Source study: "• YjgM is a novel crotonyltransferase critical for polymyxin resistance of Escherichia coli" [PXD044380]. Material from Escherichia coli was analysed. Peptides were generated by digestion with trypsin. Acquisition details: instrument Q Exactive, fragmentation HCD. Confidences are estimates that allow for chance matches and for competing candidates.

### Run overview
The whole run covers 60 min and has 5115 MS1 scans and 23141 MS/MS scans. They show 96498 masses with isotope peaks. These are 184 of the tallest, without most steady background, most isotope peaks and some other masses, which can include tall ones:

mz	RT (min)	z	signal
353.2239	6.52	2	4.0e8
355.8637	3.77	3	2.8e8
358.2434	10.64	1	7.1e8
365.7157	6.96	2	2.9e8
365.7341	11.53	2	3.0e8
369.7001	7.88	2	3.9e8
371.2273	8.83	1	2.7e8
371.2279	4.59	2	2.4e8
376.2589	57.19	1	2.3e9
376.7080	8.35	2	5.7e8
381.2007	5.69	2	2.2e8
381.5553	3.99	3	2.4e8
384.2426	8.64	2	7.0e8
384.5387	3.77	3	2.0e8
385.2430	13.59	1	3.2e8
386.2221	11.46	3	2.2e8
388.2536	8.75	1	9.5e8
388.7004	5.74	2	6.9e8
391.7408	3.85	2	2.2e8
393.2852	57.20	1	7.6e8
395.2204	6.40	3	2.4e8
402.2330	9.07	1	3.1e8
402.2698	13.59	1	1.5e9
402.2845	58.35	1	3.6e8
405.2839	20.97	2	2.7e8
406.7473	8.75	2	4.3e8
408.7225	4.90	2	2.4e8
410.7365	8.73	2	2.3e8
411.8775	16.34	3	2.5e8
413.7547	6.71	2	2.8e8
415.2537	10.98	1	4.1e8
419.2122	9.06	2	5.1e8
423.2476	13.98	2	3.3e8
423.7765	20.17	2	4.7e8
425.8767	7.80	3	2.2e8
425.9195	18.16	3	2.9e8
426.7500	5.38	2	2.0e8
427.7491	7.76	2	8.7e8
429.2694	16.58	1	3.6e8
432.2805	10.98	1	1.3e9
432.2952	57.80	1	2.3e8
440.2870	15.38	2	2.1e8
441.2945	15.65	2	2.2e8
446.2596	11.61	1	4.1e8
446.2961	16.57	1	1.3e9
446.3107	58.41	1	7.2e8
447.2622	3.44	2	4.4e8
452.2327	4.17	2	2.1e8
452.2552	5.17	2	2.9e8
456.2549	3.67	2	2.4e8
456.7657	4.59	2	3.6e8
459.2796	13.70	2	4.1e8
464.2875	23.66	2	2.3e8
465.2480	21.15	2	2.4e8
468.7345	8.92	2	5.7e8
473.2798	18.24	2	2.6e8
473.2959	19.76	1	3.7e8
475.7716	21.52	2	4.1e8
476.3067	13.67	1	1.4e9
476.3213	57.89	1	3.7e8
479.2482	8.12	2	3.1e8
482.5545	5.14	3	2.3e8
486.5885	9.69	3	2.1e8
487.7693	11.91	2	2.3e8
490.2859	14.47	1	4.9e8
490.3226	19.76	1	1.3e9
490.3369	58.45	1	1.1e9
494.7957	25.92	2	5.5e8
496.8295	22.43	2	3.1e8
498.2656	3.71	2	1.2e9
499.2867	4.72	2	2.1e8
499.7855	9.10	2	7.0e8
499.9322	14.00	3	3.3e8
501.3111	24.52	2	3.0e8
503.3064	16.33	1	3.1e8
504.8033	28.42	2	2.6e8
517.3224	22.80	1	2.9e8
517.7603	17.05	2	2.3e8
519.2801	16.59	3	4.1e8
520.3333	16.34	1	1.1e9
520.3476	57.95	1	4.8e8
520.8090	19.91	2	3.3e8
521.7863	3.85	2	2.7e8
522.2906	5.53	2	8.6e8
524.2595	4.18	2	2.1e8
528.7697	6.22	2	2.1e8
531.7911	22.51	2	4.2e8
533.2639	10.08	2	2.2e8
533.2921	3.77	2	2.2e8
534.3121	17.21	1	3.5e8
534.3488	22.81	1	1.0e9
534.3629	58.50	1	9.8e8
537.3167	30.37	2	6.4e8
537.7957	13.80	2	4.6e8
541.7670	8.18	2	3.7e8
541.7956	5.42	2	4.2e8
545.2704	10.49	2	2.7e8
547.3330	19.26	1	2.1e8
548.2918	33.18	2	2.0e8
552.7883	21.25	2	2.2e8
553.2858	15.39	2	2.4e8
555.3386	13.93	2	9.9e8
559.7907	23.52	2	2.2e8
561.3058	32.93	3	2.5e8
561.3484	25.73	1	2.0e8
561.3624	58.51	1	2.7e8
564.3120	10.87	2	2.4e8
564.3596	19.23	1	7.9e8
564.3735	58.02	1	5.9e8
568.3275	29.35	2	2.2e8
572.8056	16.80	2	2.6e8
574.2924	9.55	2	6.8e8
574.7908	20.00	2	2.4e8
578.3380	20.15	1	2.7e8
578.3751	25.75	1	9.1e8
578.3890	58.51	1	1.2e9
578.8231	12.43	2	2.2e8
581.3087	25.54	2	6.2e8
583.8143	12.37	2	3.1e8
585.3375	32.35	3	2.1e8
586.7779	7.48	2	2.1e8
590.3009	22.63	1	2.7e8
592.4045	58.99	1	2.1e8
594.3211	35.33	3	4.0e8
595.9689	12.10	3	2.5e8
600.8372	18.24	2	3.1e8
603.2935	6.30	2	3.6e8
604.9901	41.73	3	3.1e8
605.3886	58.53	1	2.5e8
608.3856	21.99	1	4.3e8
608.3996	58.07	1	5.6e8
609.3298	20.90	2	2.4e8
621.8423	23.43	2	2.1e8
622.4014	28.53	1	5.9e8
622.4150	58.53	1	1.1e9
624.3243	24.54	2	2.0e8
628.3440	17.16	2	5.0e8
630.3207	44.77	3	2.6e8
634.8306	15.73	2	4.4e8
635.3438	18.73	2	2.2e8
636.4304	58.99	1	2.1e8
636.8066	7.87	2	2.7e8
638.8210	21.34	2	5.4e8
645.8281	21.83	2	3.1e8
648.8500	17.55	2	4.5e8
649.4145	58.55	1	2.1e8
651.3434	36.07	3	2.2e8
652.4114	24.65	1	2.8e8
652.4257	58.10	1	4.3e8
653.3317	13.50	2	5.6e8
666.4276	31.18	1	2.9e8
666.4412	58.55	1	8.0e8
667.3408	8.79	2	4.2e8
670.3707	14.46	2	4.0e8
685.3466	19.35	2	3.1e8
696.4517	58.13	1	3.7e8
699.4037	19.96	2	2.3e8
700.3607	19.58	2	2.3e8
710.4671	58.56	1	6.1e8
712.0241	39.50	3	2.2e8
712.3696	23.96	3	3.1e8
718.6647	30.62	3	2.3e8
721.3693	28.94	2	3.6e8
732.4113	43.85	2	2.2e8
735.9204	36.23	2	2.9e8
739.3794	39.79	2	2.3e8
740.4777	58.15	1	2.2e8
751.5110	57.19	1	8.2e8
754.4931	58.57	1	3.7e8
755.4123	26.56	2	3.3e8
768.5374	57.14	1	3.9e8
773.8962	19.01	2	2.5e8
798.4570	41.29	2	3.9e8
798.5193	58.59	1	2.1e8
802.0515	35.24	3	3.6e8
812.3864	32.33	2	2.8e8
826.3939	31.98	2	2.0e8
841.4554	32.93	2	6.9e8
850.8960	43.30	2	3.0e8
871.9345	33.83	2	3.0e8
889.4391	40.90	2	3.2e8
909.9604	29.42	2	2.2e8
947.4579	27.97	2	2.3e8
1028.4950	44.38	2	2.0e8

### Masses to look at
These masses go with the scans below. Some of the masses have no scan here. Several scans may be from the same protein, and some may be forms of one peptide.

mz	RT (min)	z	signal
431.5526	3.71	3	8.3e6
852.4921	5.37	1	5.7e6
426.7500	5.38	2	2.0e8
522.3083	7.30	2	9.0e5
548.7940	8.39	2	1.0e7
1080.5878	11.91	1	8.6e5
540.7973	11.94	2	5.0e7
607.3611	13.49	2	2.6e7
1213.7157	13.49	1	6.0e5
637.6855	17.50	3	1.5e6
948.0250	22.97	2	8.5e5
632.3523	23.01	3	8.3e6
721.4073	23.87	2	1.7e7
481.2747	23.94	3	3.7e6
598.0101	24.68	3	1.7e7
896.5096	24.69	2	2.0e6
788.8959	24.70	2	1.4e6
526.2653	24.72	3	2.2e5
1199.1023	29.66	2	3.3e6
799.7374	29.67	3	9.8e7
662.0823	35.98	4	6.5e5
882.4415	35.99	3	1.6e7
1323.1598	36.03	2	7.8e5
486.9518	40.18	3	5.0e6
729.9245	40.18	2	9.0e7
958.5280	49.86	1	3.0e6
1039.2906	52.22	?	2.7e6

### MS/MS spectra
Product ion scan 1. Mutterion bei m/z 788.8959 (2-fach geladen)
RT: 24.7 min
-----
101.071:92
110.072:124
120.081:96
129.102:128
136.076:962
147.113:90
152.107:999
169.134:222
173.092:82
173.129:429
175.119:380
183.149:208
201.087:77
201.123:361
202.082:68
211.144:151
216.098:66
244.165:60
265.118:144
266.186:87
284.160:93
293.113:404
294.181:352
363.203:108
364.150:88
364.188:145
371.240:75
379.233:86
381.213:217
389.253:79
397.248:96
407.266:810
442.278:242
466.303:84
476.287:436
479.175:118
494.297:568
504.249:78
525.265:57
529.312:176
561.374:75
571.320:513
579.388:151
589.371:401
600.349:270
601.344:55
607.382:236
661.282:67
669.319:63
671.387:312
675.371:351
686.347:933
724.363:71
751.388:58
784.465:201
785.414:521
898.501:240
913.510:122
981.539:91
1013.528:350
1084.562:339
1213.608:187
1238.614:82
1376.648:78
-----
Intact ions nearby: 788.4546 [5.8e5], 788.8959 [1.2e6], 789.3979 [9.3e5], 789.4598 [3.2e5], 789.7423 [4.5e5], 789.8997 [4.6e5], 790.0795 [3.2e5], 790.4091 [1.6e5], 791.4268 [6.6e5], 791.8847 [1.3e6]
Matched peaks: 175.12 (y1 +R), 371.24 (y2 +K[+68.0262]), 442.28 (y3 +A), 571.32 (y4 +E), 686.35 (y5 +D), 785.41 (y6 +V), 898.50 (y7 +L), 1013.53 (y8 +D), 1084.56 (y9 +A), 1213.61 (y10 +E), 201.12 (b2 +SL), 364.19 (b3 +Y), 669.32 (y5-NH3), 661.28 (b6-H2O), 173.13 (a2), 364.15 (internal-YEA), 479.18 (internal-YEAD), 136.08 (immonium Y)
Rank 1: SLYEADLVDEAK[+68.0262]R [0.99]
Source protein: Phosphoglycerate kinase (pgk, P0A799)

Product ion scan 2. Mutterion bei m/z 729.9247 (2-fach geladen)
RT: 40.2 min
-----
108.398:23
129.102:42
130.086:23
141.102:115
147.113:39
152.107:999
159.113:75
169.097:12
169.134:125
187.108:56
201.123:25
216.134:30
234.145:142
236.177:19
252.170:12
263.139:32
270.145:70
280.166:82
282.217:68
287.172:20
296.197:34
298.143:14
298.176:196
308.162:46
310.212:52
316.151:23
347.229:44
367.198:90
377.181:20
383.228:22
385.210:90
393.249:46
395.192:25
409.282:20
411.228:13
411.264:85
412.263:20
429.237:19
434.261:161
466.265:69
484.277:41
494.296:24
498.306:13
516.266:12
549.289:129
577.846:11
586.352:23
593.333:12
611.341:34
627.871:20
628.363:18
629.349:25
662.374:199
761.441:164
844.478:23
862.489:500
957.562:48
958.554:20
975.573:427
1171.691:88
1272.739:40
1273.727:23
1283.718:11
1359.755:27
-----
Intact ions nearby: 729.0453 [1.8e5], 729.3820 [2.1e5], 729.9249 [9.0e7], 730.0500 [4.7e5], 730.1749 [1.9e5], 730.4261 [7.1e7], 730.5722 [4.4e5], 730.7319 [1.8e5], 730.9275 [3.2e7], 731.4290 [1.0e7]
Matched peaks: 147.11 (y1 +K), 234.15 (y2 +S), 347.23 (y3 +L), 434.26 (y4 +S), 549.29 (y5 +D), 662.37 (y6 +L), 761.44 (y7 +V), 862.49 (y8 +T), 975.57 (y9 +L), 1171.69 (y10 +K[+68.0262]), 586.35 (y10 2+), 1272.74 (y11 +T), 187.11 (b2 +VS), 484.28 (b4 +TK[+68.0262]), 129.10 (y1-H2O), 130.09 (y1-NH3), 216.13 (y2-H2O), 844.48 (y8-H2O), 957.56 (y9-H2O), 958.55 (y9-NH3), 627.87 (y11-H2O 2+), 628.36 (y11-NH3 2+), 169.10 (b2-H2O), 270.15 (b3-H2O), 466.27 (b4-H2O), 159.11 (a2), 201.12 (internal-TV), 280.17 (internal-TK[+68.0262]-H2O), 282.22 (internal-K[+68.0262]L-CO), 298.14 (internal-LDS-H2O), 298.18 (internal-TK[+68.0262]), 310.21 (internal-K[+68.0262]L), 316.15 (internal-LDS), 367.20 (internal-STK[+68.0262]-H2O), 385.21 (internal-STK[+68.0262]), 429.24 (internal-TVLD)
Rank 1: VSTK[+68.0262]LTVLDSLSK [0.99]
Source protein: Phosphoglycerate kinase (pgk, P0A799)

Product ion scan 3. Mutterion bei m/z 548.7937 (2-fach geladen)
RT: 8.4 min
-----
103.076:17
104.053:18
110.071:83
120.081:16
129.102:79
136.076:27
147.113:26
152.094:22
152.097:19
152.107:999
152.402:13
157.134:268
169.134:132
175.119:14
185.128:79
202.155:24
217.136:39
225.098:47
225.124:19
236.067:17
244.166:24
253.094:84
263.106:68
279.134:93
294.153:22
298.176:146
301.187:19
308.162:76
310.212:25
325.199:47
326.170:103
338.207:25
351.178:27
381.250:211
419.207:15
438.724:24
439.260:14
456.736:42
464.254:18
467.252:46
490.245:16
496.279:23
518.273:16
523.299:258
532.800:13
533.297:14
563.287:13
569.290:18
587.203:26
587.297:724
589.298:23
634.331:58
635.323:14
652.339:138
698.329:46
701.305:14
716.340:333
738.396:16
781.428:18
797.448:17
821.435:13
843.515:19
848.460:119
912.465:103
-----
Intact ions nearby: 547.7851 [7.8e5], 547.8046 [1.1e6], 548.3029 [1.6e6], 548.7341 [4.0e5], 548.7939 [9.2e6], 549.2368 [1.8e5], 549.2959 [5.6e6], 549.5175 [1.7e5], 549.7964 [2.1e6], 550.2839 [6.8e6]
Matched peaks: 263.11 (y2 +PM[+15.9949]), 419.21 (y3 +R), 490.25 (y4 +A), 587.30 (y5 +P), 294.15 (y5 2+), 716.34 (y6 +E), 912.47 (y7 +K[+68.0262]), 456.74 (y7 2+), 185.13 (b2 +AL), 381.25 (b3 +K[+68.0262]), 523.30 (y5-CH4SO), 652.34 (y6-CH4SO), 698.33 (y6-H2O), 848.46 (y7-CH4SO), 157.13 (a2), 325.20 (internal-PAR), 104.05 (immonium M)
Rank 1: ALK[+68.0262]EPARPM[+15.9949] [0.90]
Source protein: Phosphoglycerate kinase (pgk, P0A799)

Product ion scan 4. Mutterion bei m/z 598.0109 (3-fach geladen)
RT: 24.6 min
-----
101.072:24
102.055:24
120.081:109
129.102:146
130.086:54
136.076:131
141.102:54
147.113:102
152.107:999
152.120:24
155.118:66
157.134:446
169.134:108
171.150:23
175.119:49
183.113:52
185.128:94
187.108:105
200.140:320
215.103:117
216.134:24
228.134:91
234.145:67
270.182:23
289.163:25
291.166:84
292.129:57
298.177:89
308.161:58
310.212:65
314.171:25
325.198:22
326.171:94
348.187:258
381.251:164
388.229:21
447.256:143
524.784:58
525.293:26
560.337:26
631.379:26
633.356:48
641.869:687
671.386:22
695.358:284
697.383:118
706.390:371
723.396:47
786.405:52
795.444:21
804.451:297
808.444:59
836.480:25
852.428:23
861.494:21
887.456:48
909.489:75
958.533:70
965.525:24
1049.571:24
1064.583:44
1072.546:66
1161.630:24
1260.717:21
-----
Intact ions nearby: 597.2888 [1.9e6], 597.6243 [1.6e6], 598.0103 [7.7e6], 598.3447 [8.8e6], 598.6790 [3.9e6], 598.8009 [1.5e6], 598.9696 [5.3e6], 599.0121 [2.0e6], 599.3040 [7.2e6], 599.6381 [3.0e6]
Relative to scan 3, the neutral mass is about 695.44 Da heavier. Recurring here: that scan's b2 and b3. Shifted by that mass, divided by the ion's charge: scan 3's y2 to 958.53 (y10 here), y5 2+ to 641.87 (y13 2+ here), y7 2+ to 804.45 (y15 2+ here).
Matched peaks: 147.11 (y1 +K), 234.15 (y2 +S), 291.17 (y3 +G), 348.19 (y4 +G), 447.26 (y5 +V), 560.34 (y6 +I), 631.38 (y7 +A), 861.49 (y9 +MV), 958.53 (y10 +P), 641.87 (y13 2+ +PAR), 706.39 (y14 2+ +E), 804.45 (y15 2+ +K[+68.0262]), 185.13 (b2 +AL), 381.25 (b3 +K[+68.0262]), 129.10 (y1-H2O), 130.09 (y1-NH3), 216.13 (y2-H2O), 633.36 (y13-NH3 2+), 697.38 (y14-H2O 2+), 795.44 (y15-H2O 2+), 157.13 (a2), 270.18 (internal-IVG), 298.18 (internal-K[+68.0262]E-CO), 308.16 (internal-K[+68.0262]E-H2O), 310.21 (internal-LK[+68.0262]), 325.20 (internal-PAR), 326.17 (internal-K[+68.0262]E), 102.06 (immonium E)
Rank 1: ALK[+68.0262]EPARPMVAIVGGSK [0.99]
Source protein: Phosphoglycerate kinase (pgk, P0A799)
Further peaks fit a co-eluting peptide: NIFGYQYTIPTHQGR, charge 3, m/z 598.97; its peaks: 175.12 (y1), 228.13 (b2), 695.36 (y6), 808.44 (y7), 909.49 (y8), 1072.55 (y9)

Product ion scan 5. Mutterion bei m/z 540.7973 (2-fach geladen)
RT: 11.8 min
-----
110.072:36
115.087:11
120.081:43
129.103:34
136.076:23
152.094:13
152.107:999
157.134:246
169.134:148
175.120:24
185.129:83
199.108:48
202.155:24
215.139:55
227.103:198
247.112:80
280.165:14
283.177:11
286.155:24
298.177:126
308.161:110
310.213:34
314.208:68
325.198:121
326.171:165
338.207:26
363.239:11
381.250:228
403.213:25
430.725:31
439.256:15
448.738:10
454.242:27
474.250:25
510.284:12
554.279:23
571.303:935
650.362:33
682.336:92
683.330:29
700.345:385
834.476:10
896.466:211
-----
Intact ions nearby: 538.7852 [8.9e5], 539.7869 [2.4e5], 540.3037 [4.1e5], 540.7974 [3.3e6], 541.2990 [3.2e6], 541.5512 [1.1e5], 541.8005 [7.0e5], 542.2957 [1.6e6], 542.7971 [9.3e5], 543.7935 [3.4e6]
Relative to scan 3, the neutral mass is about 15.99 Da lighter. Recurring here: that scan's b2 and b3. Moved by the same mass, divided by the ion's charge: that scan's y2 to 247.11, y3 to 403.21, y4 to 474.25, y5 to 571.30, y5 2+ to 286.16.
Matched peaks: 247.11 (y2 +PM), 403.21 (y3 +R), 474.25 (y4 +A), 571.30 (y5 +P), 286.16 (y5 2+), 700.35 (y6 +E), 896.47 (y7 +K[+68.0262]), 448.74 (y7 2+), 185.13 (b2 +AL), 381.25 (b3 +K[+68.0262]), 834.48 (b7), 554.28 (y5-NH3), 682.34 (y6-H2O), 363.24 (b3-H2O), 157.13 (a2), 199.11 (internal-EP-CO), 227.10 (internal-EP), 298.18 (internal-K[+68.0262]E-CO), 308.16 (internal-K[+68.0262]E-H2O), 310.21 (internal-LK[+68.0262]), 325.20 (internal-PAR), 326.17 (internal-K[+68.0262]E), 439.26 (internal-LK[+68.0262]E), 454.24 (internal-EPAR)
Rank 1: ALK[+68.0262]EPARPM [0.90]
Source protein: Phosphoglycerate kinase (pgk, P0A799)

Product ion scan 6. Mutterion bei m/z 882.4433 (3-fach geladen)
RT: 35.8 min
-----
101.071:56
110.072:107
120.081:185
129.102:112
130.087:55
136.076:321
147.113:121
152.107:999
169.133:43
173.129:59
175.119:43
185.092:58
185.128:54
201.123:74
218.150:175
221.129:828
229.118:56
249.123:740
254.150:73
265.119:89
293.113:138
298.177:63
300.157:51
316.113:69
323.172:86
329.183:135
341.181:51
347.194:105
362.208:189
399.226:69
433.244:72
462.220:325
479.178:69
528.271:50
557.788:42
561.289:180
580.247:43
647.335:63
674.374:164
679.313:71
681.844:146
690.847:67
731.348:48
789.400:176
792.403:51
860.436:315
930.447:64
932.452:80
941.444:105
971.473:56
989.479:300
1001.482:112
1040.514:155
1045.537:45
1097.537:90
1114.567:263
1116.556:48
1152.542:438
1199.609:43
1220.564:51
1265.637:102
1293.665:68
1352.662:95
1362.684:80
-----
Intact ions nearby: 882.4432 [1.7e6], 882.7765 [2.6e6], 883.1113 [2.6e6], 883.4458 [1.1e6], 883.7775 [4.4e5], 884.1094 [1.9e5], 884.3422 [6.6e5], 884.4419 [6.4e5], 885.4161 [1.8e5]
Matched peaks: 147.11 (y1 +K), 218.15 (y2 +A), 347.19 (y3 +E), 462.22 (y4 +D), 561.29 (y5 +V), 674.37 (y6 +L), 789.40 (y7 +D), 860.44 (y8 +A), 989.48 (y9 +E), 1152.54 (y10 +Y), 1265.64 (y11 +L), 1352.66 (y12 +S), 249.12 (b2 +TF), 362.21 (b3 +I), 433.24 (b4 +A), 941.44 (b9), 1040.51 (b10 +V), 1097.54 (b11 +G), 1293.67 (b12 +K[+68.0262]), 647.34 (b12 2+), 690.85 (b13 2+ +S), 129.10 (y1-H2O), 130.09 (y1-NH3), 201.12 (y2-NH3), 329.18 (y3-H2O), 971.47 (y9-H2O), 1362.68 (b13-H2O), 681.84 (b13-H2O 2+), 221.13 (a2), 185.13 (internal-IA), 229.12 (internal-DL), 254.15 (internal-GK[+68.0262]), 265.12 (internal-YE-CO), 293.11 (internal-YE), 300.16 (internal-ADL), 316.11 (internal-EAD), 323.17 (internal-GK[+68.0262]S-H2O), 341.18 (internal-GK[+68.0262]S), 399.23 (internal-ADLV), 479.18 (internal-YEAD), 101.07 (immonium Q), 110.07 (immonium H), 120.08 (immonium F), 136.08 (immonium Y)
Rank 1: TFIAAQGHDVGK[+68.0262]SLYEADLVDEAK [0.90]
Source protein: Phosphoglycerate kinase (pgk, P0A799)

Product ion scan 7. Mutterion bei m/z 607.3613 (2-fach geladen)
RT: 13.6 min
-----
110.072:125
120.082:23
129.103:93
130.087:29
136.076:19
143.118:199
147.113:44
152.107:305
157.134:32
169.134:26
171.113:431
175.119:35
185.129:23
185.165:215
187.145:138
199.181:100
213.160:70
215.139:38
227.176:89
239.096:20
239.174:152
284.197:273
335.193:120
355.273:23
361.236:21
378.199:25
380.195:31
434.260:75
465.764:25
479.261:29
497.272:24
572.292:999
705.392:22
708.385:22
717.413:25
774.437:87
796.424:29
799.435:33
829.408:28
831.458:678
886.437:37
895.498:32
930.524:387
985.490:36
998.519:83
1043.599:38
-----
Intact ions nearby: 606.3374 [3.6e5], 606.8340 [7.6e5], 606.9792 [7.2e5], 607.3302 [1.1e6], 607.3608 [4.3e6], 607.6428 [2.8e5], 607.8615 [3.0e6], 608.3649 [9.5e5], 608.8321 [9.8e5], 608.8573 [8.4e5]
Matched peaks: 147.11 (y1 +K), 335.19 (y3 +ST), 434.26 (y4 +V), 717.41 (y6 +SK[+68.0262]), 774.44 (y7 +G), 831.46 (y8 +G), 930.52 (y9 +V), 465.76 (y9 2+), 1043.60 (y10 +I), 171.11 (b2 +VA), 284.20 (b3 +I), 129.10 (y1-H2O), 130.09 (y1-NH3), 143.12 (a2), 157.13 (internal-AI-CO), 185.13 (internal-AI), 185.17 (internal-IV-CO), 213.16 (internal-IV)
Rank 1: VAIVGGSK[+68.0262]VSTK [0.90]
Source protein: Phosphoglycerate kinase (pgk, P0A799)

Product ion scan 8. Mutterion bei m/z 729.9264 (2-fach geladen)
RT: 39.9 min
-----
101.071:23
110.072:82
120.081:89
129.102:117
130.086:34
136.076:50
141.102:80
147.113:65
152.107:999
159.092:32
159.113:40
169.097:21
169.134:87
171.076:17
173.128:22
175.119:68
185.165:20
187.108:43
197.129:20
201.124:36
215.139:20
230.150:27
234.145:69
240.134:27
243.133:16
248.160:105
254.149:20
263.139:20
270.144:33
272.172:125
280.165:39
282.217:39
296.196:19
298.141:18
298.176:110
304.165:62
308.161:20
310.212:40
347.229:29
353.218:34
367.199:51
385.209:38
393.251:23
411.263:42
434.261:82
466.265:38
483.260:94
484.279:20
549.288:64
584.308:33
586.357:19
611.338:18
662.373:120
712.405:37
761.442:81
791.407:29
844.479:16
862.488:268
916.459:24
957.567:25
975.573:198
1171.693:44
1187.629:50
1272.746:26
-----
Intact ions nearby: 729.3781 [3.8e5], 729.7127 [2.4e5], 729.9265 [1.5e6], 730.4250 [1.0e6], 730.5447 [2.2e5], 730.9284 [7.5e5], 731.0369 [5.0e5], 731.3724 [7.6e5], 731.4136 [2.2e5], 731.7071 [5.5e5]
Same precursor as scan 2 and at about the same time. Shared peaks include scan 2's y4, y5, y6, y7, y8, y9, y10 and y11.
Matched peaks: 147.11 (y1 +K), 234.15 (y2 +S), 347.23 (y3 +L), 434.26 (y4 +S), 549.29 (y5 +D), 662.37 (y6 +L), 761.44 (y7 +V), 862.49 (y8 +T), 975.57 (y9 +L), 1171.69 (y10 +K[+68.0262]), 1272.75 (y11 +T), 187.11 (b2 +VS), 484.28 (b4 +TK[+68.0262]), 129.10 (y1-H2O), 130.09 (y1-NH3), 844.48 (y8-H2O), 957.57 (y9-H2O), 169.10 (b2-H2O), 270.14 (b3-H2O), 466.27 (b4-H2O), 159.11 (a2), 367.20 (internal-STK[+68.0262]-H2O), 385.21 (internal-STK[+68.0262]), 393.25 (internal-TK[+68.0262]L-H2O), 411.26 (internal-TK[+68.0262]L)
Rank 1: VSTK[+68.0262]LTVLDSLSK [0.99]
Source protein: Phosphoglycerate kinase (pgk, P0A799)

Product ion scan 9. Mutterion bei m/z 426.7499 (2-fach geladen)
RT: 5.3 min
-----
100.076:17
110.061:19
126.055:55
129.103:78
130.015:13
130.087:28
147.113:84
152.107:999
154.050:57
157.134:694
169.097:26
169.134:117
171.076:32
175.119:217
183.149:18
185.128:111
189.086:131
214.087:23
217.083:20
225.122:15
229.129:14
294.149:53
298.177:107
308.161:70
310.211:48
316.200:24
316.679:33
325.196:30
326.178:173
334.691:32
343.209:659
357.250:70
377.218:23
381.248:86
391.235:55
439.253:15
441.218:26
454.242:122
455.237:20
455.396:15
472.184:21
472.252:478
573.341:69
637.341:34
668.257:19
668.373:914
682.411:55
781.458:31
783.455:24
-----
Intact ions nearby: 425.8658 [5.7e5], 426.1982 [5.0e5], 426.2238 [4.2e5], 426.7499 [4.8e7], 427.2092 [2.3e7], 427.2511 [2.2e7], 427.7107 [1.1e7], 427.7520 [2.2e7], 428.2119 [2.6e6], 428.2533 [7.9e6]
Against scan 5, this peptide measures about 228.09 Da lighter. Recurring here: that scan's b2 and b3. Shifted by that mass, divided by the ion's charge: that scan's y3 to 175.12 (y1 here), y5 to 343.21 (y3 here), y6 to 472.25 (y4 here), y7 to 668.37 (y5 here), y7 2+ to 334.69 (y5 2+ here).
Matched peaks: 175.12 (y1 +R), 343.21 (y3 +PA), 472.25 (y4 +E), 668.37 (y5 +K[+68.0262]), 334.69 (y5 2+), 781.46 (y6 +L), 391.24 (y6 2+), 185.13 (b2 +AL), 381.25 (b3 +K[+68.0262]), 229.13 (y2-NH3), 325.20 (y3-H2O), 454.24 (y4-H2O), 157.13 (a2), 169.10 (internal-PA), 310.21 (internal-LK[+68.0262]), 439.25 (internal-LK[+68.0262]E)
Rank 1: ALK[+68.0262]EPAR [0.90]
Source protein: Phosphoglycerate kinase (pgk, P0A799)

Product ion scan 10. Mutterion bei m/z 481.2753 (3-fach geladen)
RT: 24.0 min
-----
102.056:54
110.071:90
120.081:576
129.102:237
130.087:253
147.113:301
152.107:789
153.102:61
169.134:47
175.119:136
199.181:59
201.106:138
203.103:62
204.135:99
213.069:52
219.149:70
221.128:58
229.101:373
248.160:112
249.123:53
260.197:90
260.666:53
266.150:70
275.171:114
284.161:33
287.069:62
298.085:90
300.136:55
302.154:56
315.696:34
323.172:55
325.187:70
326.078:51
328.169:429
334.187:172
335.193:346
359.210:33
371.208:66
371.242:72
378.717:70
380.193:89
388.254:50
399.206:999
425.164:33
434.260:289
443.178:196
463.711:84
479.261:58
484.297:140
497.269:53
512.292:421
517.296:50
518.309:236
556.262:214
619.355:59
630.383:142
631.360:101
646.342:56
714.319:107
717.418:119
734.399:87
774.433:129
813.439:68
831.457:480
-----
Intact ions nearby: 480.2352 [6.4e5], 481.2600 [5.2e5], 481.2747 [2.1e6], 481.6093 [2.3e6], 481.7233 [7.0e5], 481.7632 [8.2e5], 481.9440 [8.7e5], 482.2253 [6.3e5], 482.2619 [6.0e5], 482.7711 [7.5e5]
Against scan 7, this peptide measures about 228.10 Da heavier. Recurring here: scan 7's y1, y3, y4, y6, y7 and y8. Moved by the same mass: that scan's b2 to 399.21 (b4 here), b3 to 512.29 (b5 here).
Matched peaks: 147.11 (y1 +K), 248.16 (y2 +T), 335.19 (y3 +S), 434.26 (y4 +V), 630.38 (y5 +K[+68.0262]), 315.70 (y5 2+), 717.42 (y6 +S), 359.21 (y6 2+), 774.43 (y7 +G), 831.46 (y8 +G), 229.10 (b2 +PM), 328.17 (b3 +V), 399.21 (b4 +A), 512.29 (b5 +I), 129.10 (y1-H2O), 130.09 (y1-NH3), 378.72 (y7-H2O 2+), 813.44 (y8-H2O), 201.11 (a2), 371.21 (a4), 484.30 (a5), 266.15 (internal-SK[+68.0262]-H2O), 284.16 (internal-SK[+68.0262]), 302.15 (internal-MVA)
Rank 1: PMVAIVGGSK[+68.0262]VSTK [0.90]
Source protein: Phosphoglycerate kinase (pgk, P0A799)

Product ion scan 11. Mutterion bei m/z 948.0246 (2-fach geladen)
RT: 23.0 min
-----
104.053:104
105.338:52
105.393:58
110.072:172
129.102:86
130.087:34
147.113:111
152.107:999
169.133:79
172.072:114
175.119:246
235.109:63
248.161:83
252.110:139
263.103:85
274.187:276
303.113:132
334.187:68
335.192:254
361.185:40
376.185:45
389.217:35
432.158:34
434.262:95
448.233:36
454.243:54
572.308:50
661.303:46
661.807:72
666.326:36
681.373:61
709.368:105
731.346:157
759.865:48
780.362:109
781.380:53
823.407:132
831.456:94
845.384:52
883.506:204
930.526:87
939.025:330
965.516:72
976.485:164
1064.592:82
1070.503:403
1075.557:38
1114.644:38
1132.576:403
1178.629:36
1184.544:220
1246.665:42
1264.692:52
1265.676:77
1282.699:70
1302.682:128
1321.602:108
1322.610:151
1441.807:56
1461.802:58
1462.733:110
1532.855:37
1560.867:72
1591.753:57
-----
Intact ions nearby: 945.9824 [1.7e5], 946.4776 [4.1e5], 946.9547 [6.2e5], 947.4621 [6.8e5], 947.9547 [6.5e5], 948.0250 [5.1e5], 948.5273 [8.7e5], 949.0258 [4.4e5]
Against scan 10, the neutral mass is about 453.23 Da heavier. The peaks in common include that scan's y1, y2, y3, y4 and y8. Moved by the same mass: scan 10's b5 to 965.52 (b9 here).
Matched peaks: 147.11 (y1 +K), 248.16 (y2 +T), 335.19 (y3 +S), 434.26 (y4 +V), 831.46 (y8), 930.53 (y9 +V), 1114.64 (y11 +AI), 1441.81 (y14 +PMV), 883.51 (y17 2+ +PAR), 454.24 (b4), 965.52 (b9), 1064.59 (b10 +V), 1178.63 (b12 +GG), 1265.68 (b13 +S), 1461.80 (b14 +K[+68.0262]), 1560.87 (b15 +V), 129.10 (y1-H2O), 130.09 (y1-NH3), 1532.86 (a15), 939.03 (p-H2O 2+), 104.05 (immonium M)
Rank 1: EPARPMVAIVGGSK[+68.0262]VSTK [0.99]
Source protein: Phosphoglycerate kinase (pgk, P0A799)

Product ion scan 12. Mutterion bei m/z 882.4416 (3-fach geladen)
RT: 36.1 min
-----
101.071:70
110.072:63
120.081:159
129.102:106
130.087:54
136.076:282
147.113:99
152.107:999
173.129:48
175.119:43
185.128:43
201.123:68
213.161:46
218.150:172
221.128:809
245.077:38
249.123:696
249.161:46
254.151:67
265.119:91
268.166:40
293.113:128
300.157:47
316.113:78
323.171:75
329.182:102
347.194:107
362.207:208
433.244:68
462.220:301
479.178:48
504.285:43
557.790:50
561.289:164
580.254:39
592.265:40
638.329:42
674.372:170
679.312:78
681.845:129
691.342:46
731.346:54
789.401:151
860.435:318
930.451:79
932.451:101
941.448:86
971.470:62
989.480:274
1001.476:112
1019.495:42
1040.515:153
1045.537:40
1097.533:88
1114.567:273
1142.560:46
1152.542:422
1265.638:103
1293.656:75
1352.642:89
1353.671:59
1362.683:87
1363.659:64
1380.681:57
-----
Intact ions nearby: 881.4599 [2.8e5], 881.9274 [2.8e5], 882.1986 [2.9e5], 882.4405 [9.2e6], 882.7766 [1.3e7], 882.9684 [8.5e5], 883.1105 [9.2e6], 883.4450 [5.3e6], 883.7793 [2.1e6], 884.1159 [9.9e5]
Same precursor as scan 6 and at about the same time. The peaks in common include that scan's y4, y5, y6, y7, y8, y9, y10 and y11.
Matched peaks: 147.11 (y1 +K), 218.15 (y2 +A), 347.19 (y3 +E), 462.22 (y4 +D), 561.29 (y5 +V), 674.37 (y6 +L), 789.40 (y7 +D), 860.44 (y8 +A), 989.48 (y9 +E), 1152.54 (y10 +Y), 1265.64 (y11 +L), 1142.56 (y21 2+), 249.12 (b2 +TF), 362.21 (b3 +I), 433.24 (b4 +A), 504.29 (b5 +A), 941.45 (b9), 1040.52 (b10 +V), 1097.53 (b11 +G), 1293.66 (b12 +K[+68.0262]), 1380.68 (b13 +S), 129.10 (y1-H2O), 130.09 (y1-NH3), 201.12 (y2-NH3), 329.18 (y3-H2O), 971.47 (y9-H2O), 638.33 (b12-H2O 2+), 1362.68 (b13-H2O), 1363.66 (b13-NH3), 681.85 (b13-H2O 2+), 221.13 (a2), 185.13 (internal-IA), 213.16 (internal-LV), 245.08 (internal-DE), 254.15 (internal-GK[+68.0262]), 265.12 (internal-YE-CO), 293.11 (internal-YE), 300.16 (internal-ADL), 316.11 (internal-EAD), 479.18 (internal-YEAD), 101.07 (immonium Q), 110.07 (immonium H), 120.08 (immonium F), 136.08 (immonium Y)
Rank 1: TFIAAQGHDVGK[+68.0262]SLYEADLVDEAK [0.90]
Source protein: Phosphoglycerate kinase (pgk, P0A799)

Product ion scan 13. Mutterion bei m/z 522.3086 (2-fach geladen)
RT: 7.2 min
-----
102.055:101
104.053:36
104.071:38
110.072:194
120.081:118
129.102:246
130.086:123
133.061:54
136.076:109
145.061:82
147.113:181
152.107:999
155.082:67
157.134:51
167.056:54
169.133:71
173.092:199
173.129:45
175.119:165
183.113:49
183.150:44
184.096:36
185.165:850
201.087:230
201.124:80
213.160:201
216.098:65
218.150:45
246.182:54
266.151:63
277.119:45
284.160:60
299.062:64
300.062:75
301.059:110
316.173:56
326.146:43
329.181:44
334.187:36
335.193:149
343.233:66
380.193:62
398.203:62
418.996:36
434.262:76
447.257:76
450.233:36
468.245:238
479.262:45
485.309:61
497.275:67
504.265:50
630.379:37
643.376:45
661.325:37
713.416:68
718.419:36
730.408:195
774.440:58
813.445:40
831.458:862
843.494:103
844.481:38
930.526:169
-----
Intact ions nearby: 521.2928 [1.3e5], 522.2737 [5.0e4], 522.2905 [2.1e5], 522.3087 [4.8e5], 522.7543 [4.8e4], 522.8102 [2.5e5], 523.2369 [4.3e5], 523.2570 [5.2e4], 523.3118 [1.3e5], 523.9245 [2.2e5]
Compared with scan 7, the neutral mass is about 170.11 Da lighter. Shared peaks include scan 7's y1, y3, y4, y7, y8 and y9.
Matched peaks: 147.11 (y1 +K), 335.19 (y3 +ST), 434.26 (y4 +V), 630.38 (y5 +K[+68.0262]), 774.44 (y7 +GS), 831.46 (y8 +G), 930.53 (y9 +V), 213.16 (b2 +IV), 129.10 (y1-H2O), 130.09 (y1-NH3), 813.45 (y8-H2O), 185.17 (a2), 398.20 (internal-GGSK[+68.0262])
Rank 1: IVGGSK[+68.0262]VSTK [0.90]
Source protein: Phosphoglycerate kinase (pgk, P0A799)

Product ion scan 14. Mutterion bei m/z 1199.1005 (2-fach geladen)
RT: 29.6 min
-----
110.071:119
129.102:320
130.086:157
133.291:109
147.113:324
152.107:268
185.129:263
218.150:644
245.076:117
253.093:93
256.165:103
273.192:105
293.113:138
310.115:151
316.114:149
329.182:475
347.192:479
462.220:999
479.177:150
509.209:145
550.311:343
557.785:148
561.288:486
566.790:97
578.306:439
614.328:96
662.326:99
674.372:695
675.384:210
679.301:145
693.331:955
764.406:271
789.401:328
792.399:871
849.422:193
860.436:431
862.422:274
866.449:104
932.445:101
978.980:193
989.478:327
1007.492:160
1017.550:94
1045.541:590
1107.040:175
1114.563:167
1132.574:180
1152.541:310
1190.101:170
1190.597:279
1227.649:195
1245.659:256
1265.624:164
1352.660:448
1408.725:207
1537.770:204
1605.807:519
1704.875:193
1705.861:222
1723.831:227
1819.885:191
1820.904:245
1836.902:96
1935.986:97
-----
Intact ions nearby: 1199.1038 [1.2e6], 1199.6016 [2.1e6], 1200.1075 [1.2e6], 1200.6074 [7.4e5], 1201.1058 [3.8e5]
Relative to scan 12, the neutral mass is about 248.12 Da lighter. Recurring here: that scan's y4, y5, y6, y7, y8, y9, y10 and y11. Moved by the same mass: that scan's b4 to 185.13 (b2 here), b5 to 256.17 (b3 here), b9 to 693.33 (b7 here), b10 to 792.40 (b8 here), b11 to 849.42 (b9 here).
Matched peaks: 147.11 (y1 +K), 218.15 (y2 +A), 347.19 (y3 +E), 462.22 (y4 +D), 561.29 (y5 +V), 674.37 (y6 +L), 789.40 (y7 +D), 860.44 (y8 +A), 989.48 (y9 +E), 1152.54 (y10 +Y), 1265.62 (y11 +L), 1352.66 (y12 +S), 1605.81 (y14 +GK[+68.0262]), 1704.88 (y15 +V), 1819.89 (y16 +D), 978.98 (y17 2+ +H), 1007.49 (y18 2+ +G), 1107.04 (y20 2+ +AQ), 185.13 (b2 +IA), 256.17 (b3 +A), 578.31 (b6 +QGH), 693.33 (b7 +D), 792.40 (b8 +V), 849.42 (b9 +G), 1045.54 (b10 +K[+68.0262]), 1132.57 (b11 +S), 566.79 (b11 2+), 1245.66 (b12 +L), 1408.73 (b13 +Y), 1537.77 (b14 +E), 1723.83 (b16 +AD), 862.42 (b16 2+), 1836.90 (b17 +L), 1935.99 (b18 +V), 129.10 (y1-H2O), 130.09 (y1-NH3), 329.18 (y3-H2O), 1114.56 (b11-H2O), 557.79 (b11-H2O 2+), 1227.65 (b12-H2O), 614.33 (b12-H2O 2+), 550.31 (a6), 764.41 (a8), 1017.55 (a10), 1190.10 (p-H2O 2+), 1190.60 (p-NH3 2+), 245.08 (internal-DE), 253.09 (internal-HD), 293.11 (internal-YE), 310.12 (internal-GHD), 316.11 (internal-EAD), 479.18 (internal-YEAD), 110.07 (immonium H)
Rank 1: IAAQGHDVGK[+68.0262]SLYEADLVDEAK [0.90]
Source protein: Phosphoglycerate kinase (pgk, P0A799)

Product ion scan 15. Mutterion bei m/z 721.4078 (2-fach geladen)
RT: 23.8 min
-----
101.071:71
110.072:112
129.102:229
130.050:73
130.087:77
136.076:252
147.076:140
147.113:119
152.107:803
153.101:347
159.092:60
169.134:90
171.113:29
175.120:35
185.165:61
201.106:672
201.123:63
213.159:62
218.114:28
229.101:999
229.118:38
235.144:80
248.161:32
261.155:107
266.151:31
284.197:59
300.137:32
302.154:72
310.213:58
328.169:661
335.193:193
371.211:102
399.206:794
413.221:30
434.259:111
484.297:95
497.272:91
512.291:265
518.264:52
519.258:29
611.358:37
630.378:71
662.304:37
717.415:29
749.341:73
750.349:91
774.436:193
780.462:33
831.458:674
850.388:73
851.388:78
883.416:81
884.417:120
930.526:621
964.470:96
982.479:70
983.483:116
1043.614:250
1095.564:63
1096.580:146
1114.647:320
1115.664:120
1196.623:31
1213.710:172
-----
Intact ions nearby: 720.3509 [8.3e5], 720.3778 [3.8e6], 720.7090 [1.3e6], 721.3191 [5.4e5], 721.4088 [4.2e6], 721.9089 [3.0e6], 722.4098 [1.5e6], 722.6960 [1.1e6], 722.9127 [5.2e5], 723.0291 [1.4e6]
Same neutral mass as scan 10, at another charge and at about the same time. The peaks in common include scan 10's y1, y2, y3, y4, y5, y6, y7 and y8.
Matched peaks: 147.11 (y1 +K), 248.16 (y2 +T), 335.19 (y3 +S), 434.26 (y4 +V), 630.38 (y5 +K[+68.0262]), 717.42 (y6 +S), 774.44 (y7 +G), 831.46 (y8 +G), 930.53 (y9 +V), 1043.61 (y10 +I), 1114.65 (y11 +A), 1213.71 (y12 +V), 229.10 (b2 +PM), 328.17 (b3 +V), 399.21 (b4 +A), 512.29 (b5 +I), 611.36 (b6 +V), 129.10 (y1-H2O), 130.09 (y1-NH3), 201.11 (a2), 371.21 (a4), 484.30 (a5), 171.11 (internal-VA), 185.17 (internal-IV-CO), 213.16 (internal-IV), 284.20 (internal-VAI), 302.15 (internal-MVA)
Rank 1: PMVAIVGGSK[+68.0262]VSTK [0.90]
Source protein: Phosphoglycerate kinase (pgk, P0A799)

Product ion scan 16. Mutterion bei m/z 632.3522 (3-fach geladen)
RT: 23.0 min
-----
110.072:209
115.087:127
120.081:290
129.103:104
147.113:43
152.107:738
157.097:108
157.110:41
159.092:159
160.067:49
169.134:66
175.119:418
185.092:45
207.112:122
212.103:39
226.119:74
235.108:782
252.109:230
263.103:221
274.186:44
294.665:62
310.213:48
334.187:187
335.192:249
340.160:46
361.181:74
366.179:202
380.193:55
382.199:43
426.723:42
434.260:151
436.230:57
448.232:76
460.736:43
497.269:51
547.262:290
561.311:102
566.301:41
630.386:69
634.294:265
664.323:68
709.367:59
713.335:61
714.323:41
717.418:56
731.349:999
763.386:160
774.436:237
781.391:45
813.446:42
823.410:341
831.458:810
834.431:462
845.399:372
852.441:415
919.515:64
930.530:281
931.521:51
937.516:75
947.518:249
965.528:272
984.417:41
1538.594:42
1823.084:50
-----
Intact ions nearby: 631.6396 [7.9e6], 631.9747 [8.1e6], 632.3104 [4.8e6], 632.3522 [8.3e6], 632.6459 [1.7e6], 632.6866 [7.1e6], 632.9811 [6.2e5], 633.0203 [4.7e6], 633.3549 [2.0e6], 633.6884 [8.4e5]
Same neutral mass as scan 11, in a different charge state and at about the same time. Recurring here: scan 11's b9, y1, y3, y4, y8 and y9.
Matched peaks: 147.11 (y1 +K), 335.19 (y3 +ST), 434.26 (y4 +V), 630.39 (y5 +K[+68.0262]), 717.42 (y6 +S), 774.44 (y7 +G), 831.46 (y8 +G), 930.53 (y9 +V), 781.39 (b7), 852.44 (b8 +A), 426.72 (b8 2+), 965.53 (b9 +I), 561.31 (b11 2+ +VG), 129.10 (y1-H2O), 159.09 (y3-H2O 2+), 813.45 (y8-H2O), 436.23 (b4-H2O), 664.32 (b6-H2O), 763.39 (b7-H2O), 382.20 (b7-H2O 2+), 834.43 (b8-H2O), 947.52 (b9-H2O)
Rank 1: EPARPMVAIVGGSK[+68.0262]VSTK [0.99]
Source protein: Phosphoglycerate kinase (pgk, P0A799)

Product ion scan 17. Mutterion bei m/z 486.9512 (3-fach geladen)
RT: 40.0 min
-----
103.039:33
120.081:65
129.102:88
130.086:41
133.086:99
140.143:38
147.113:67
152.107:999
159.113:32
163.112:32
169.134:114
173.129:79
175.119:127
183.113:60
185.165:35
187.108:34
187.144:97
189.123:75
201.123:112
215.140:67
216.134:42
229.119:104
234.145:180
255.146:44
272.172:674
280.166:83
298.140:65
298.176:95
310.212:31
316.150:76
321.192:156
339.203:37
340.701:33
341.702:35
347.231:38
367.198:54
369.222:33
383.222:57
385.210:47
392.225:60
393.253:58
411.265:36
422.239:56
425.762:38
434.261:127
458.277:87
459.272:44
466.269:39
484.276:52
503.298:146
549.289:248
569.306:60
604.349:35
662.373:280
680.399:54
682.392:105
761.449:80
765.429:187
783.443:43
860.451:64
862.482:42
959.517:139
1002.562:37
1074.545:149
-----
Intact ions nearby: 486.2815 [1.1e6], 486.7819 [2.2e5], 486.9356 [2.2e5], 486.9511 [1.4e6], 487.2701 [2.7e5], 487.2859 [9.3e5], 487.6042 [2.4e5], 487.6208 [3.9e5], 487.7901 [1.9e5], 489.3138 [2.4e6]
The same neutral mass as scan 2, in a different charge state and at about the same time. Shared peaks include scan 2's y1, y2, y3, y4, y5, y6, y7 and y8.
Matched peaks: 147.11 (y1 +K), 234.15 (y2 +S), 347.23 (y3 +L), 434.26 (y4 +S), 549.29 (y5 +D), 662.37 (y6 +L), 761.45 (y7 +V), 862.48 (y8 +T), 680.40 (y12 2+), 187.11 (b2 +VS), 484.28 (b4 +TK[+68.0262]), 129.10 (y1-H2O), 130.09 (y1-NH3), 216.13 (y2-H2O), 466.27 (b4-H2O), 340.70 (b6-H2O 2+), 604.35 (b11-H2O 2+), 159.11 (a2), 298.14 (internal-LDS-H2O), 316.15 (internal-LDS), 367.20 (internal-STK[+68.0262]-H2O), 385.21 (internal-STK[+68.0262])
Rank 1: VSTK[+68.0262]LTVLDSLSK [0.99]
Source protein: Phosphoglycerate kinase (pgk, P0A799)

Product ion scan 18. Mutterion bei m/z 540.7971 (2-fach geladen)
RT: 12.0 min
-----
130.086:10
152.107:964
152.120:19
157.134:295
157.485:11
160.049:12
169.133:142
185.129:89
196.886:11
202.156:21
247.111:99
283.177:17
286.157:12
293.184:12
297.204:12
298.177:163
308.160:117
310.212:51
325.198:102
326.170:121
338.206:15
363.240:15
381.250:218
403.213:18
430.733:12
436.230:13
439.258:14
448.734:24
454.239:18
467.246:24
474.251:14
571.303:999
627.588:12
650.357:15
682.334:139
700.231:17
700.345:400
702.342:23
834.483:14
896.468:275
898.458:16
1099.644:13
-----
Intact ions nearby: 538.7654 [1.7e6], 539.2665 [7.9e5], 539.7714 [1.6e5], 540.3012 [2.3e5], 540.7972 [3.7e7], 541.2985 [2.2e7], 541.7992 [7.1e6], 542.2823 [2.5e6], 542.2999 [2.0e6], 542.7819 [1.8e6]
Same precursor as scan 5 and at about the same time. Shared peaks include scan 5's y2, y3, y4, y5, y5 2+, y6, y7 and y7 2+.
Matched peaks: 247.11 (y2 +PM), 403.21 (y3 +R), 474.25 (y4 +A), 571.30 (y5 +P), 286.16 (y5 2+), 700.35 (y6 +E), 896.47 (y7 +K[+68.0262]), 448.73 (y7 2+), 185.13 (b2 +AL), 381.25 (b3 +K[+68.0262]), 834.48 (b7), 682.33 (y6-H2O), 363.24 (b3-H2O), 157.13 (a2), 298.18 (internal-K[+68.0262]E-CO), 308.16 (internal-K[+68.0262]E-H2O), 310.21 (internal-LK[+68.0262]), 325.20 (internal-PAR), 326.17 (internal-K[+68.0262]E), 439.26 (internal-LK[+68.0262]E), 454.24 (internal-EPAR)
Rank 1: ALK[+68.0262]EPARPM [0.90]
Source protein: Phosphoglycerate kinase (pgk, P0A799)

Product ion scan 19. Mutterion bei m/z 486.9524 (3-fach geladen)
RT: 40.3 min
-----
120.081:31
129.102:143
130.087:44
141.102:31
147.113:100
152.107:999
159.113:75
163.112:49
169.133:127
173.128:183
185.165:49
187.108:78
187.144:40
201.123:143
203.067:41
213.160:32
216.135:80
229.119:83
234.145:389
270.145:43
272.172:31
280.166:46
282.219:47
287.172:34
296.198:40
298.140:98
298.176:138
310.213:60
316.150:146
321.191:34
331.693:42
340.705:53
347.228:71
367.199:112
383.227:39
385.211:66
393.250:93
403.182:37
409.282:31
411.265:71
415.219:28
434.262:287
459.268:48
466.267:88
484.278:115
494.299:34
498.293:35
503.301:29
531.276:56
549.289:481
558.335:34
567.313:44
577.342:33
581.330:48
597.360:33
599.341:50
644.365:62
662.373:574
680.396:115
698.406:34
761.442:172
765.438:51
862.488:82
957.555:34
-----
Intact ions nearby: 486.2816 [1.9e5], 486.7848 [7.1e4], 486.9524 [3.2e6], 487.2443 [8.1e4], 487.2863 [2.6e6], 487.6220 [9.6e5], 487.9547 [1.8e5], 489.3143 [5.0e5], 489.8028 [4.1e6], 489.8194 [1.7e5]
Same neutral mass as scan 2, in a different charge state and at about the same time. Shared peaks include that scan's y1, y2, y3, y4, y5, y6, y7 and y8.
Matched peaks: 147.11 (y1 +K), 234.15 (y2 +S), 347.23 (y3 +L), 434.26 (y4 +S), 549.29 (y5 +D), 662.37 (y6 +L), 331.69 (y6 2+), 761.44 (y7 +V), 862.49 (y8 +T), 680.40 (y12 2+), 187.11 (b2 +VS), 484.28 (b4 +TK[+68.0262]), 597.36 (b5 +L), 698.41 (b6 +T), 129.10 (y1-H2O), 130.09 (y1-NH3), 216.14 (y2-H2O), 531.28 (y5-H2O), 644.37 (y6-H2O), 957.56 (y9-H2O), 577.34 (y10-H2O 2+), 270.15 (b3-H2O), 466.27 (b4-H2O), 340.71 (b6-H2O 2+), 159.11 (a2), 173.13 (internal-TV-CO), 185.17 (internal-VL-CO), 201.12 (internal-TV), 203.07 (internal-DS), 213.16 (internal-VL), 229.12 (internal-LD), 280.17 (internal-TK[+68.0262]-H2O), 282.22 (internal-K[+68.0262]L-CO), 298.14 (internal-LDS-H2O), 298.18 (internal-TK[+68.0262]), 310.21 (internal-K[+68.0262]L), 316.15 (internal-LDS), 367.20 (internal-STK[+68.0262]-H2O), 385.21 (internal-STK[+68.0262]), 403.18 (internal-DSLS), 415.22 (internal-VLDS), 498.29 (internal-STK[+68.0262]L)
Rank 1: VSTK[+68.0262]LTVLDSLSK [0.99]
Source protein: Phosphoglycerate kinase (pgk, P0A799)

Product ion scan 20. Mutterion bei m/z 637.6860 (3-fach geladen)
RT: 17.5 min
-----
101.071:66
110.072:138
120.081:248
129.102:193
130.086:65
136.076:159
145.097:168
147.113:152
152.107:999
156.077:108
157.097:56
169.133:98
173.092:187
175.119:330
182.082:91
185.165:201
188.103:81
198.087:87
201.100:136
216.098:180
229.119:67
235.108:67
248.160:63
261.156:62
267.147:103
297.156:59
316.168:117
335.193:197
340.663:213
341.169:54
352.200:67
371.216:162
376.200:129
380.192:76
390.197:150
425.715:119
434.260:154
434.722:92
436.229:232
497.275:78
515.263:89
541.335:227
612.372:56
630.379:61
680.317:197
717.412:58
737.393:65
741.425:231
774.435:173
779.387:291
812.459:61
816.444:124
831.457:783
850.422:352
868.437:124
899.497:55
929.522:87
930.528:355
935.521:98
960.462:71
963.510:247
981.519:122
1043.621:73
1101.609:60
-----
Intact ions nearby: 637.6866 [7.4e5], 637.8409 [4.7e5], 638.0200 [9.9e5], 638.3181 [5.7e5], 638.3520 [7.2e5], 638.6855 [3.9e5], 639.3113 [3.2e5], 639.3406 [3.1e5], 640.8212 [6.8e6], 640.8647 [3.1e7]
Relative to scan 16, the neutral mass is about 16.00 Da heavier. Recurring here: scan 16's y1, y3, y4, y5, y6, y7, y8 and y9. Moved by the same mass, divided by the ion's charge: scan 16's b8 to 868.44, b8 2+ to 434.72, b9 to 981.52.
Matched peaks: 147.11 (y1 +K), 248.16 (y2 +T), 335.19 (y3 +S), 434.26 (y4 +V), 630.38 (y5 +K[+68.0262]), 717.41 (y6 +S), 774.44 (y7 +G), 831.46 (y8 +G), 930.53 (y9 +V), 1043.62 (y10 +I), 868.44 (b8), 434.72 (b8 2+), 981.52 (b9 +I), 129.10 (y1-H2O), 130.09 (y1-NH3), 612.37 (y5-H2O), 436.23 (b4-H2O), 267.15 (b5-H2O 2+), 680.32 (b6-H2O), 340.66 (b6-H2O 2+), 779.39 (b7-H2O), 390.20 (b7-H2O 2+), 850.42 (b8-H2O), 425.72 (b8-H2O 2+), 963.51 (b9-H2O), 157.10 (internal-VG)
Rank 1: EPARPM[+15.9949]VAIVGGSK[+68.0262]VSTK [0.99]
Source protein: Phosphoglycerate kinase (pgk, P0A799)

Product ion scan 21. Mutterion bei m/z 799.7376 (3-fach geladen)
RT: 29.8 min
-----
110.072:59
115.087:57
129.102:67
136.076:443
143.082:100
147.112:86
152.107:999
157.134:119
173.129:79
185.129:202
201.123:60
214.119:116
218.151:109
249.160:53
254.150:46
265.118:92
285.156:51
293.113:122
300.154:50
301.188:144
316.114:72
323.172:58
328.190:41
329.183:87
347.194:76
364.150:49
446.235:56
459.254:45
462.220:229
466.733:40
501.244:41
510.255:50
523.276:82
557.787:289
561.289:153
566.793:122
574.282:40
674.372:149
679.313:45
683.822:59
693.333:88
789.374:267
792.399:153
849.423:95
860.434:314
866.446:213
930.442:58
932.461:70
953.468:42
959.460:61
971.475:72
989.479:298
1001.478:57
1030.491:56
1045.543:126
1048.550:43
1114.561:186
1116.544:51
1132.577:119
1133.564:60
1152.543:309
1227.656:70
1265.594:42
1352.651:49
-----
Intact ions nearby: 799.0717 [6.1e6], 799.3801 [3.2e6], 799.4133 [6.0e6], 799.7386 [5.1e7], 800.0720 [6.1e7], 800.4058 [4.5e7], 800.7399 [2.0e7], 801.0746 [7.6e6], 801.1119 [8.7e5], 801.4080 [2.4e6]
Same neutral mass as scan 14, at another charge and at about the same time. The peaks in common include that scan's y3, y4, y5, y6, y8, y9, y10 and y12.
Matched peaks: 147.11 (y1 +K), 218.15 (y2 +A), 347.19 (y3 +E), 462.22 (y4 +D), 561.29 (y5 +V), 674.37 (y6 +L), 860.43 (y8 +AD), 989.48 (y9 +E), 1152.54 (y10 +Y), 1352.65 (y12 +SL), 185.13 (b2 +IA), 693.33 (b7), 792.40 (b8 +V), 849.42 (b9 +G), 1045.54 (b10 +K[+68.0262]), 523.28 (b10 2+), 1132.58 (b11 +S), 566.79 (b11 2+), 129.10 (y1-H2O), 201.12 (y2-NH3), 329.18 (y3-H2O), 971.48 (y9-H2O), 1133.56 (y21-H2O 2+), 1114.56 (b11-H2O), 557.79 (b11-H2O 2+), 1227.66 (b12-H2O), 157.13 (a2), 115.09 (internal-AA-CO), 143.08 (internal-AA), 254.15 (internal-GK[+68.0262]), 265.12 (internal-YE-CO), 293.11 (internal-YE), 300.15 (internal-ADL), 316.11 (internal-EAD), 328.19 (internal-DLV), 364.15 (internal-YEA), 110.07 (immonium H), 136.08 (immonium Y)
Rank 1: IAAQGHDVGK[+68.0262]SLYEADLVDEAK [0.90]
Source protein: Phosphoglycerate kinase (pgk, P0A799)

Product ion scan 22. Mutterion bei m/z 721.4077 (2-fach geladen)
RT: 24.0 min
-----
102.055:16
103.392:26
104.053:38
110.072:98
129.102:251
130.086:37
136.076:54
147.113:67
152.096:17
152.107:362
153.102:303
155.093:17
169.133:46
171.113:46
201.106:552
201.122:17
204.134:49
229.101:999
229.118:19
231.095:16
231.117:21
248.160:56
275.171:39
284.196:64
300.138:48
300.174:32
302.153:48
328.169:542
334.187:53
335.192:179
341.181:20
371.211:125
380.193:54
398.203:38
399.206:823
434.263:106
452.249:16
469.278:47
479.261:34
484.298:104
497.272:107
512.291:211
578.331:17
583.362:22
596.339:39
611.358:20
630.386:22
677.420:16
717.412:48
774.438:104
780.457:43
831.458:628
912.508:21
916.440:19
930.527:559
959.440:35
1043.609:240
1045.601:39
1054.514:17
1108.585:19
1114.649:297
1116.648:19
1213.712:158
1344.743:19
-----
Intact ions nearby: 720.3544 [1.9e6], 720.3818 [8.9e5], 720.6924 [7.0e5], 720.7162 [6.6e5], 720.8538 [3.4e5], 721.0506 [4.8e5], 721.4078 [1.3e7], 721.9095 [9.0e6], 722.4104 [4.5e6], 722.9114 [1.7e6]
Same precursor as scan 15 and at about the same time. The peaks in common include scan 15's y5, y6, y7, y8, y9, y10, y11 and y12.
Matched peaks: 147.11 (y1 +K), 248.16 (y2 +T), 335.19 (y3 +S), 434.26 (y4 +V), 630.39 (y5 +K[+68.0262]), 717.41 (y6 +S), 774.44 (y7 +G), 831.46 (y8 +G), 930.53 (y9 +V), 1043.61 (y10 +I), 1114.65 (y11 +A), 1213.71 (y12 +V), 229.10 (b2 +PM), 328.17 (b3 +V), 399.21 (b4 +A), 512.29 (b5 +I), 611.36 (b6 +V), 129.10 (y1-H2O), 130.09 (y1-NH3), 912.51 (y9-H2O), 201.11 (a2), 300.17 (a3), 371.21 (a4), 484.30 (a5), 583.36 (a6), 171.11 (internal-VA), 231.12 (internal-MV), 284.20 (internal-VAI), 302.15 (internal-MVA), 341.18 (internal-GSK[+68.0262]), 398.20 (internal-GGSK[+68.0262]), 104.05 (immonium M)
Rank 1: PMVAIVGGSK[+68.0262]VSTK [0.90]
Source protein: Phosphoglycerate kinase (pgk, P0A799)

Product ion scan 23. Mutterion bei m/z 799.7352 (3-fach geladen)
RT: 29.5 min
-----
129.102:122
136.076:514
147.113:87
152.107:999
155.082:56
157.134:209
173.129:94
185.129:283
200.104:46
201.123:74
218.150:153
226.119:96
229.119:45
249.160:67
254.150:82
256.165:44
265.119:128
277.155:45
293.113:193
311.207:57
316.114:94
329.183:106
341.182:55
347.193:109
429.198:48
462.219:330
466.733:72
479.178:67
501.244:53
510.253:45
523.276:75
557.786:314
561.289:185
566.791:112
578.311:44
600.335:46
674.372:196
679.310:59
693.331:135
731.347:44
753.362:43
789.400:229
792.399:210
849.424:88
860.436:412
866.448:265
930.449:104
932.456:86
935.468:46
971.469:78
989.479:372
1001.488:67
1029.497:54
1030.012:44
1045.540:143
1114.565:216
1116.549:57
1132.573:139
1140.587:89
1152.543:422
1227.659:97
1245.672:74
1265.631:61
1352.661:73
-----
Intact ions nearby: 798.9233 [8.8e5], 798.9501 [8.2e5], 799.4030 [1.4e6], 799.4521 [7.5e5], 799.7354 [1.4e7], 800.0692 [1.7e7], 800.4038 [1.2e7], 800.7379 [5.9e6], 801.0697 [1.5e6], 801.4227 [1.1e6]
Same neutral mass as scan 14, at another charge and at about the same time. Shared peaks include that scan's y5, y6, y7, y8, y9, y10, y11 and y12.
Matched peaks: 147.11 (y1 +K), 218.15 (y2 +A), 347.19 (y3 +E), 462.22 (y4 +D), 561.29 (y5 +V), 674.37 (y6 +L), 789.40 (y7 +D), 860.44 (y8 +A), 989.48 (y9 +E), 1152.54 (y10 +Y), 1265.63 (y11 +L), 1352.66 (y12 +S), 185.13 (b2 +IA), 256.17 (b3 +A), 578.31 (b6 +QGH), 693.33 (b7 +D), 792.40 (b8 +V), 849.42 (b9 +G), 1045.54 (b10 +K[+68.0262]), 523.28 (b10 2+), 1132.57 (b11 +S), 566.79 (b11 2+), 129.10 (y1-H2O), 201.12 (y2-NH3), 329.18 (y3-H2O), 971.47 (y9-H2O), 1114.57 (b11-H2O), 557.79 (b11-H2O 2+), 1227.66 (b12-H2O), 157.13 (a2), 200.10 (internal-AQ), 229.12 (internal-DL), 249.16 (internal-LY-CO), 254.15 (internal-GK[+68.0262]), 265.12 (internal-YE-CO), 277.16 (internal-LY), 293.11 (internal-YE), 316.11 (internal-EAD), 341.18 (internal-GK[+68.0262]S), 429.20 (internal-EADL), 479.18 (internal-YEAD), 136.08 (immonium Y)
Rank 1: IAAQGHDVGK[+68.0262]SLYEADLVDEAK [0.90]
Source protein: Phosphoglycerate kinase (pgk, P0A799)

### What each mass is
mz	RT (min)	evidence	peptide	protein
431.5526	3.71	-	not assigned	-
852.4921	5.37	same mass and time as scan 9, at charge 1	ALK[+68.0262]EPAR	pgk
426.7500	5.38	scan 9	ALK[+68.0262]EPAR	pgk
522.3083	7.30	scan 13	IVGGSK[+68.0262]VSTK	pgk
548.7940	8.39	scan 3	ALK[+68.0262]EPARPM[+15.9949]	pgk
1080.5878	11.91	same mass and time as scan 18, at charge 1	ALK[+68.0262]EPARPM	pgk
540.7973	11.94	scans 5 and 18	ALK[+68.0262]EPARPM	pgk
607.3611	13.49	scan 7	VAIVGGSK[+68.0262]VSTK	pgk
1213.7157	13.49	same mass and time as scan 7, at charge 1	VAIVGGSK[+68.0262]VSTK	pgk
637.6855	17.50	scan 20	EPARPM[+15.9949]VAIVGGSK[+68.0262]VSTK	pgk
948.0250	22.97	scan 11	EPARPMVAIVGGSK[+68.0262]VSTK	pgk
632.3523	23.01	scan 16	EPARPMVAIVGGSK[+68.0262]VSTK	pgk
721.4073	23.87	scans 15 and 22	PMVAIVGGSK[+68.0262]VSTK	pgk
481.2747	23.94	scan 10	PMVAIVGGSK[+68.0262]VSTK	pgk
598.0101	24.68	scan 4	ALK[+68.0262]EPARPMVAIVGGSK	pgk
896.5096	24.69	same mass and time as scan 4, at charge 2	ALK[+68.0262]EPARPMVAIVGGSK	pgk
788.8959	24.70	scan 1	SLYEADLVDEAK[+68.0262]R	pgk
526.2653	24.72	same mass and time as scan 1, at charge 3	SLYEADLVDEAK[+68.0262]R	pgk
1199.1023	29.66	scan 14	IAAQGHDVGK[+68.0262]SLYEADLVDEAK	pgk
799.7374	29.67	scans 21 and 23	IAAQGHDVGK[+68.0262]SLYEADLVDEAK	pgk
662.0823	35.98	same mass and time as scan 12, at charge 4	TFIAAQGHDVGK[+68.0262]SLYEADLVDEAK	pgk
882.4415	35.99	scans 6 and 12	TFIAAQGHDVGK[+68.0262]SLYEADLVDEAK	pgk
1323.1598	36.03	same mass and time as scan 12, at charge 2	TFIAAQGHDVGK[+68.0262]SLYEADLVDEAK	pgk
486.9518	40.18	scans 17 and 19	VSTK[+68.0262]LTVLDSLSK	pgk
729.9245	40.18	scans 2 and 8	VSTK[+68.0262]LTVLDSLSK	pgk
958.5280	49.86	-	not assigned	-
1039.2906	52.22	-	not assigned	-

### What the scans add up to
- Scans 1, 2, 3, 4, 5, 6, 7, 8, 9, 10, 11, 12, 13, 14, 15, 16, 17, 18, 19, 20, 21, 22 and 23: 11 peptides of Phosphoglycerate kinase (pgk, P0A799). These scans cover residues 177-206 and 220-244 of its 387 residues.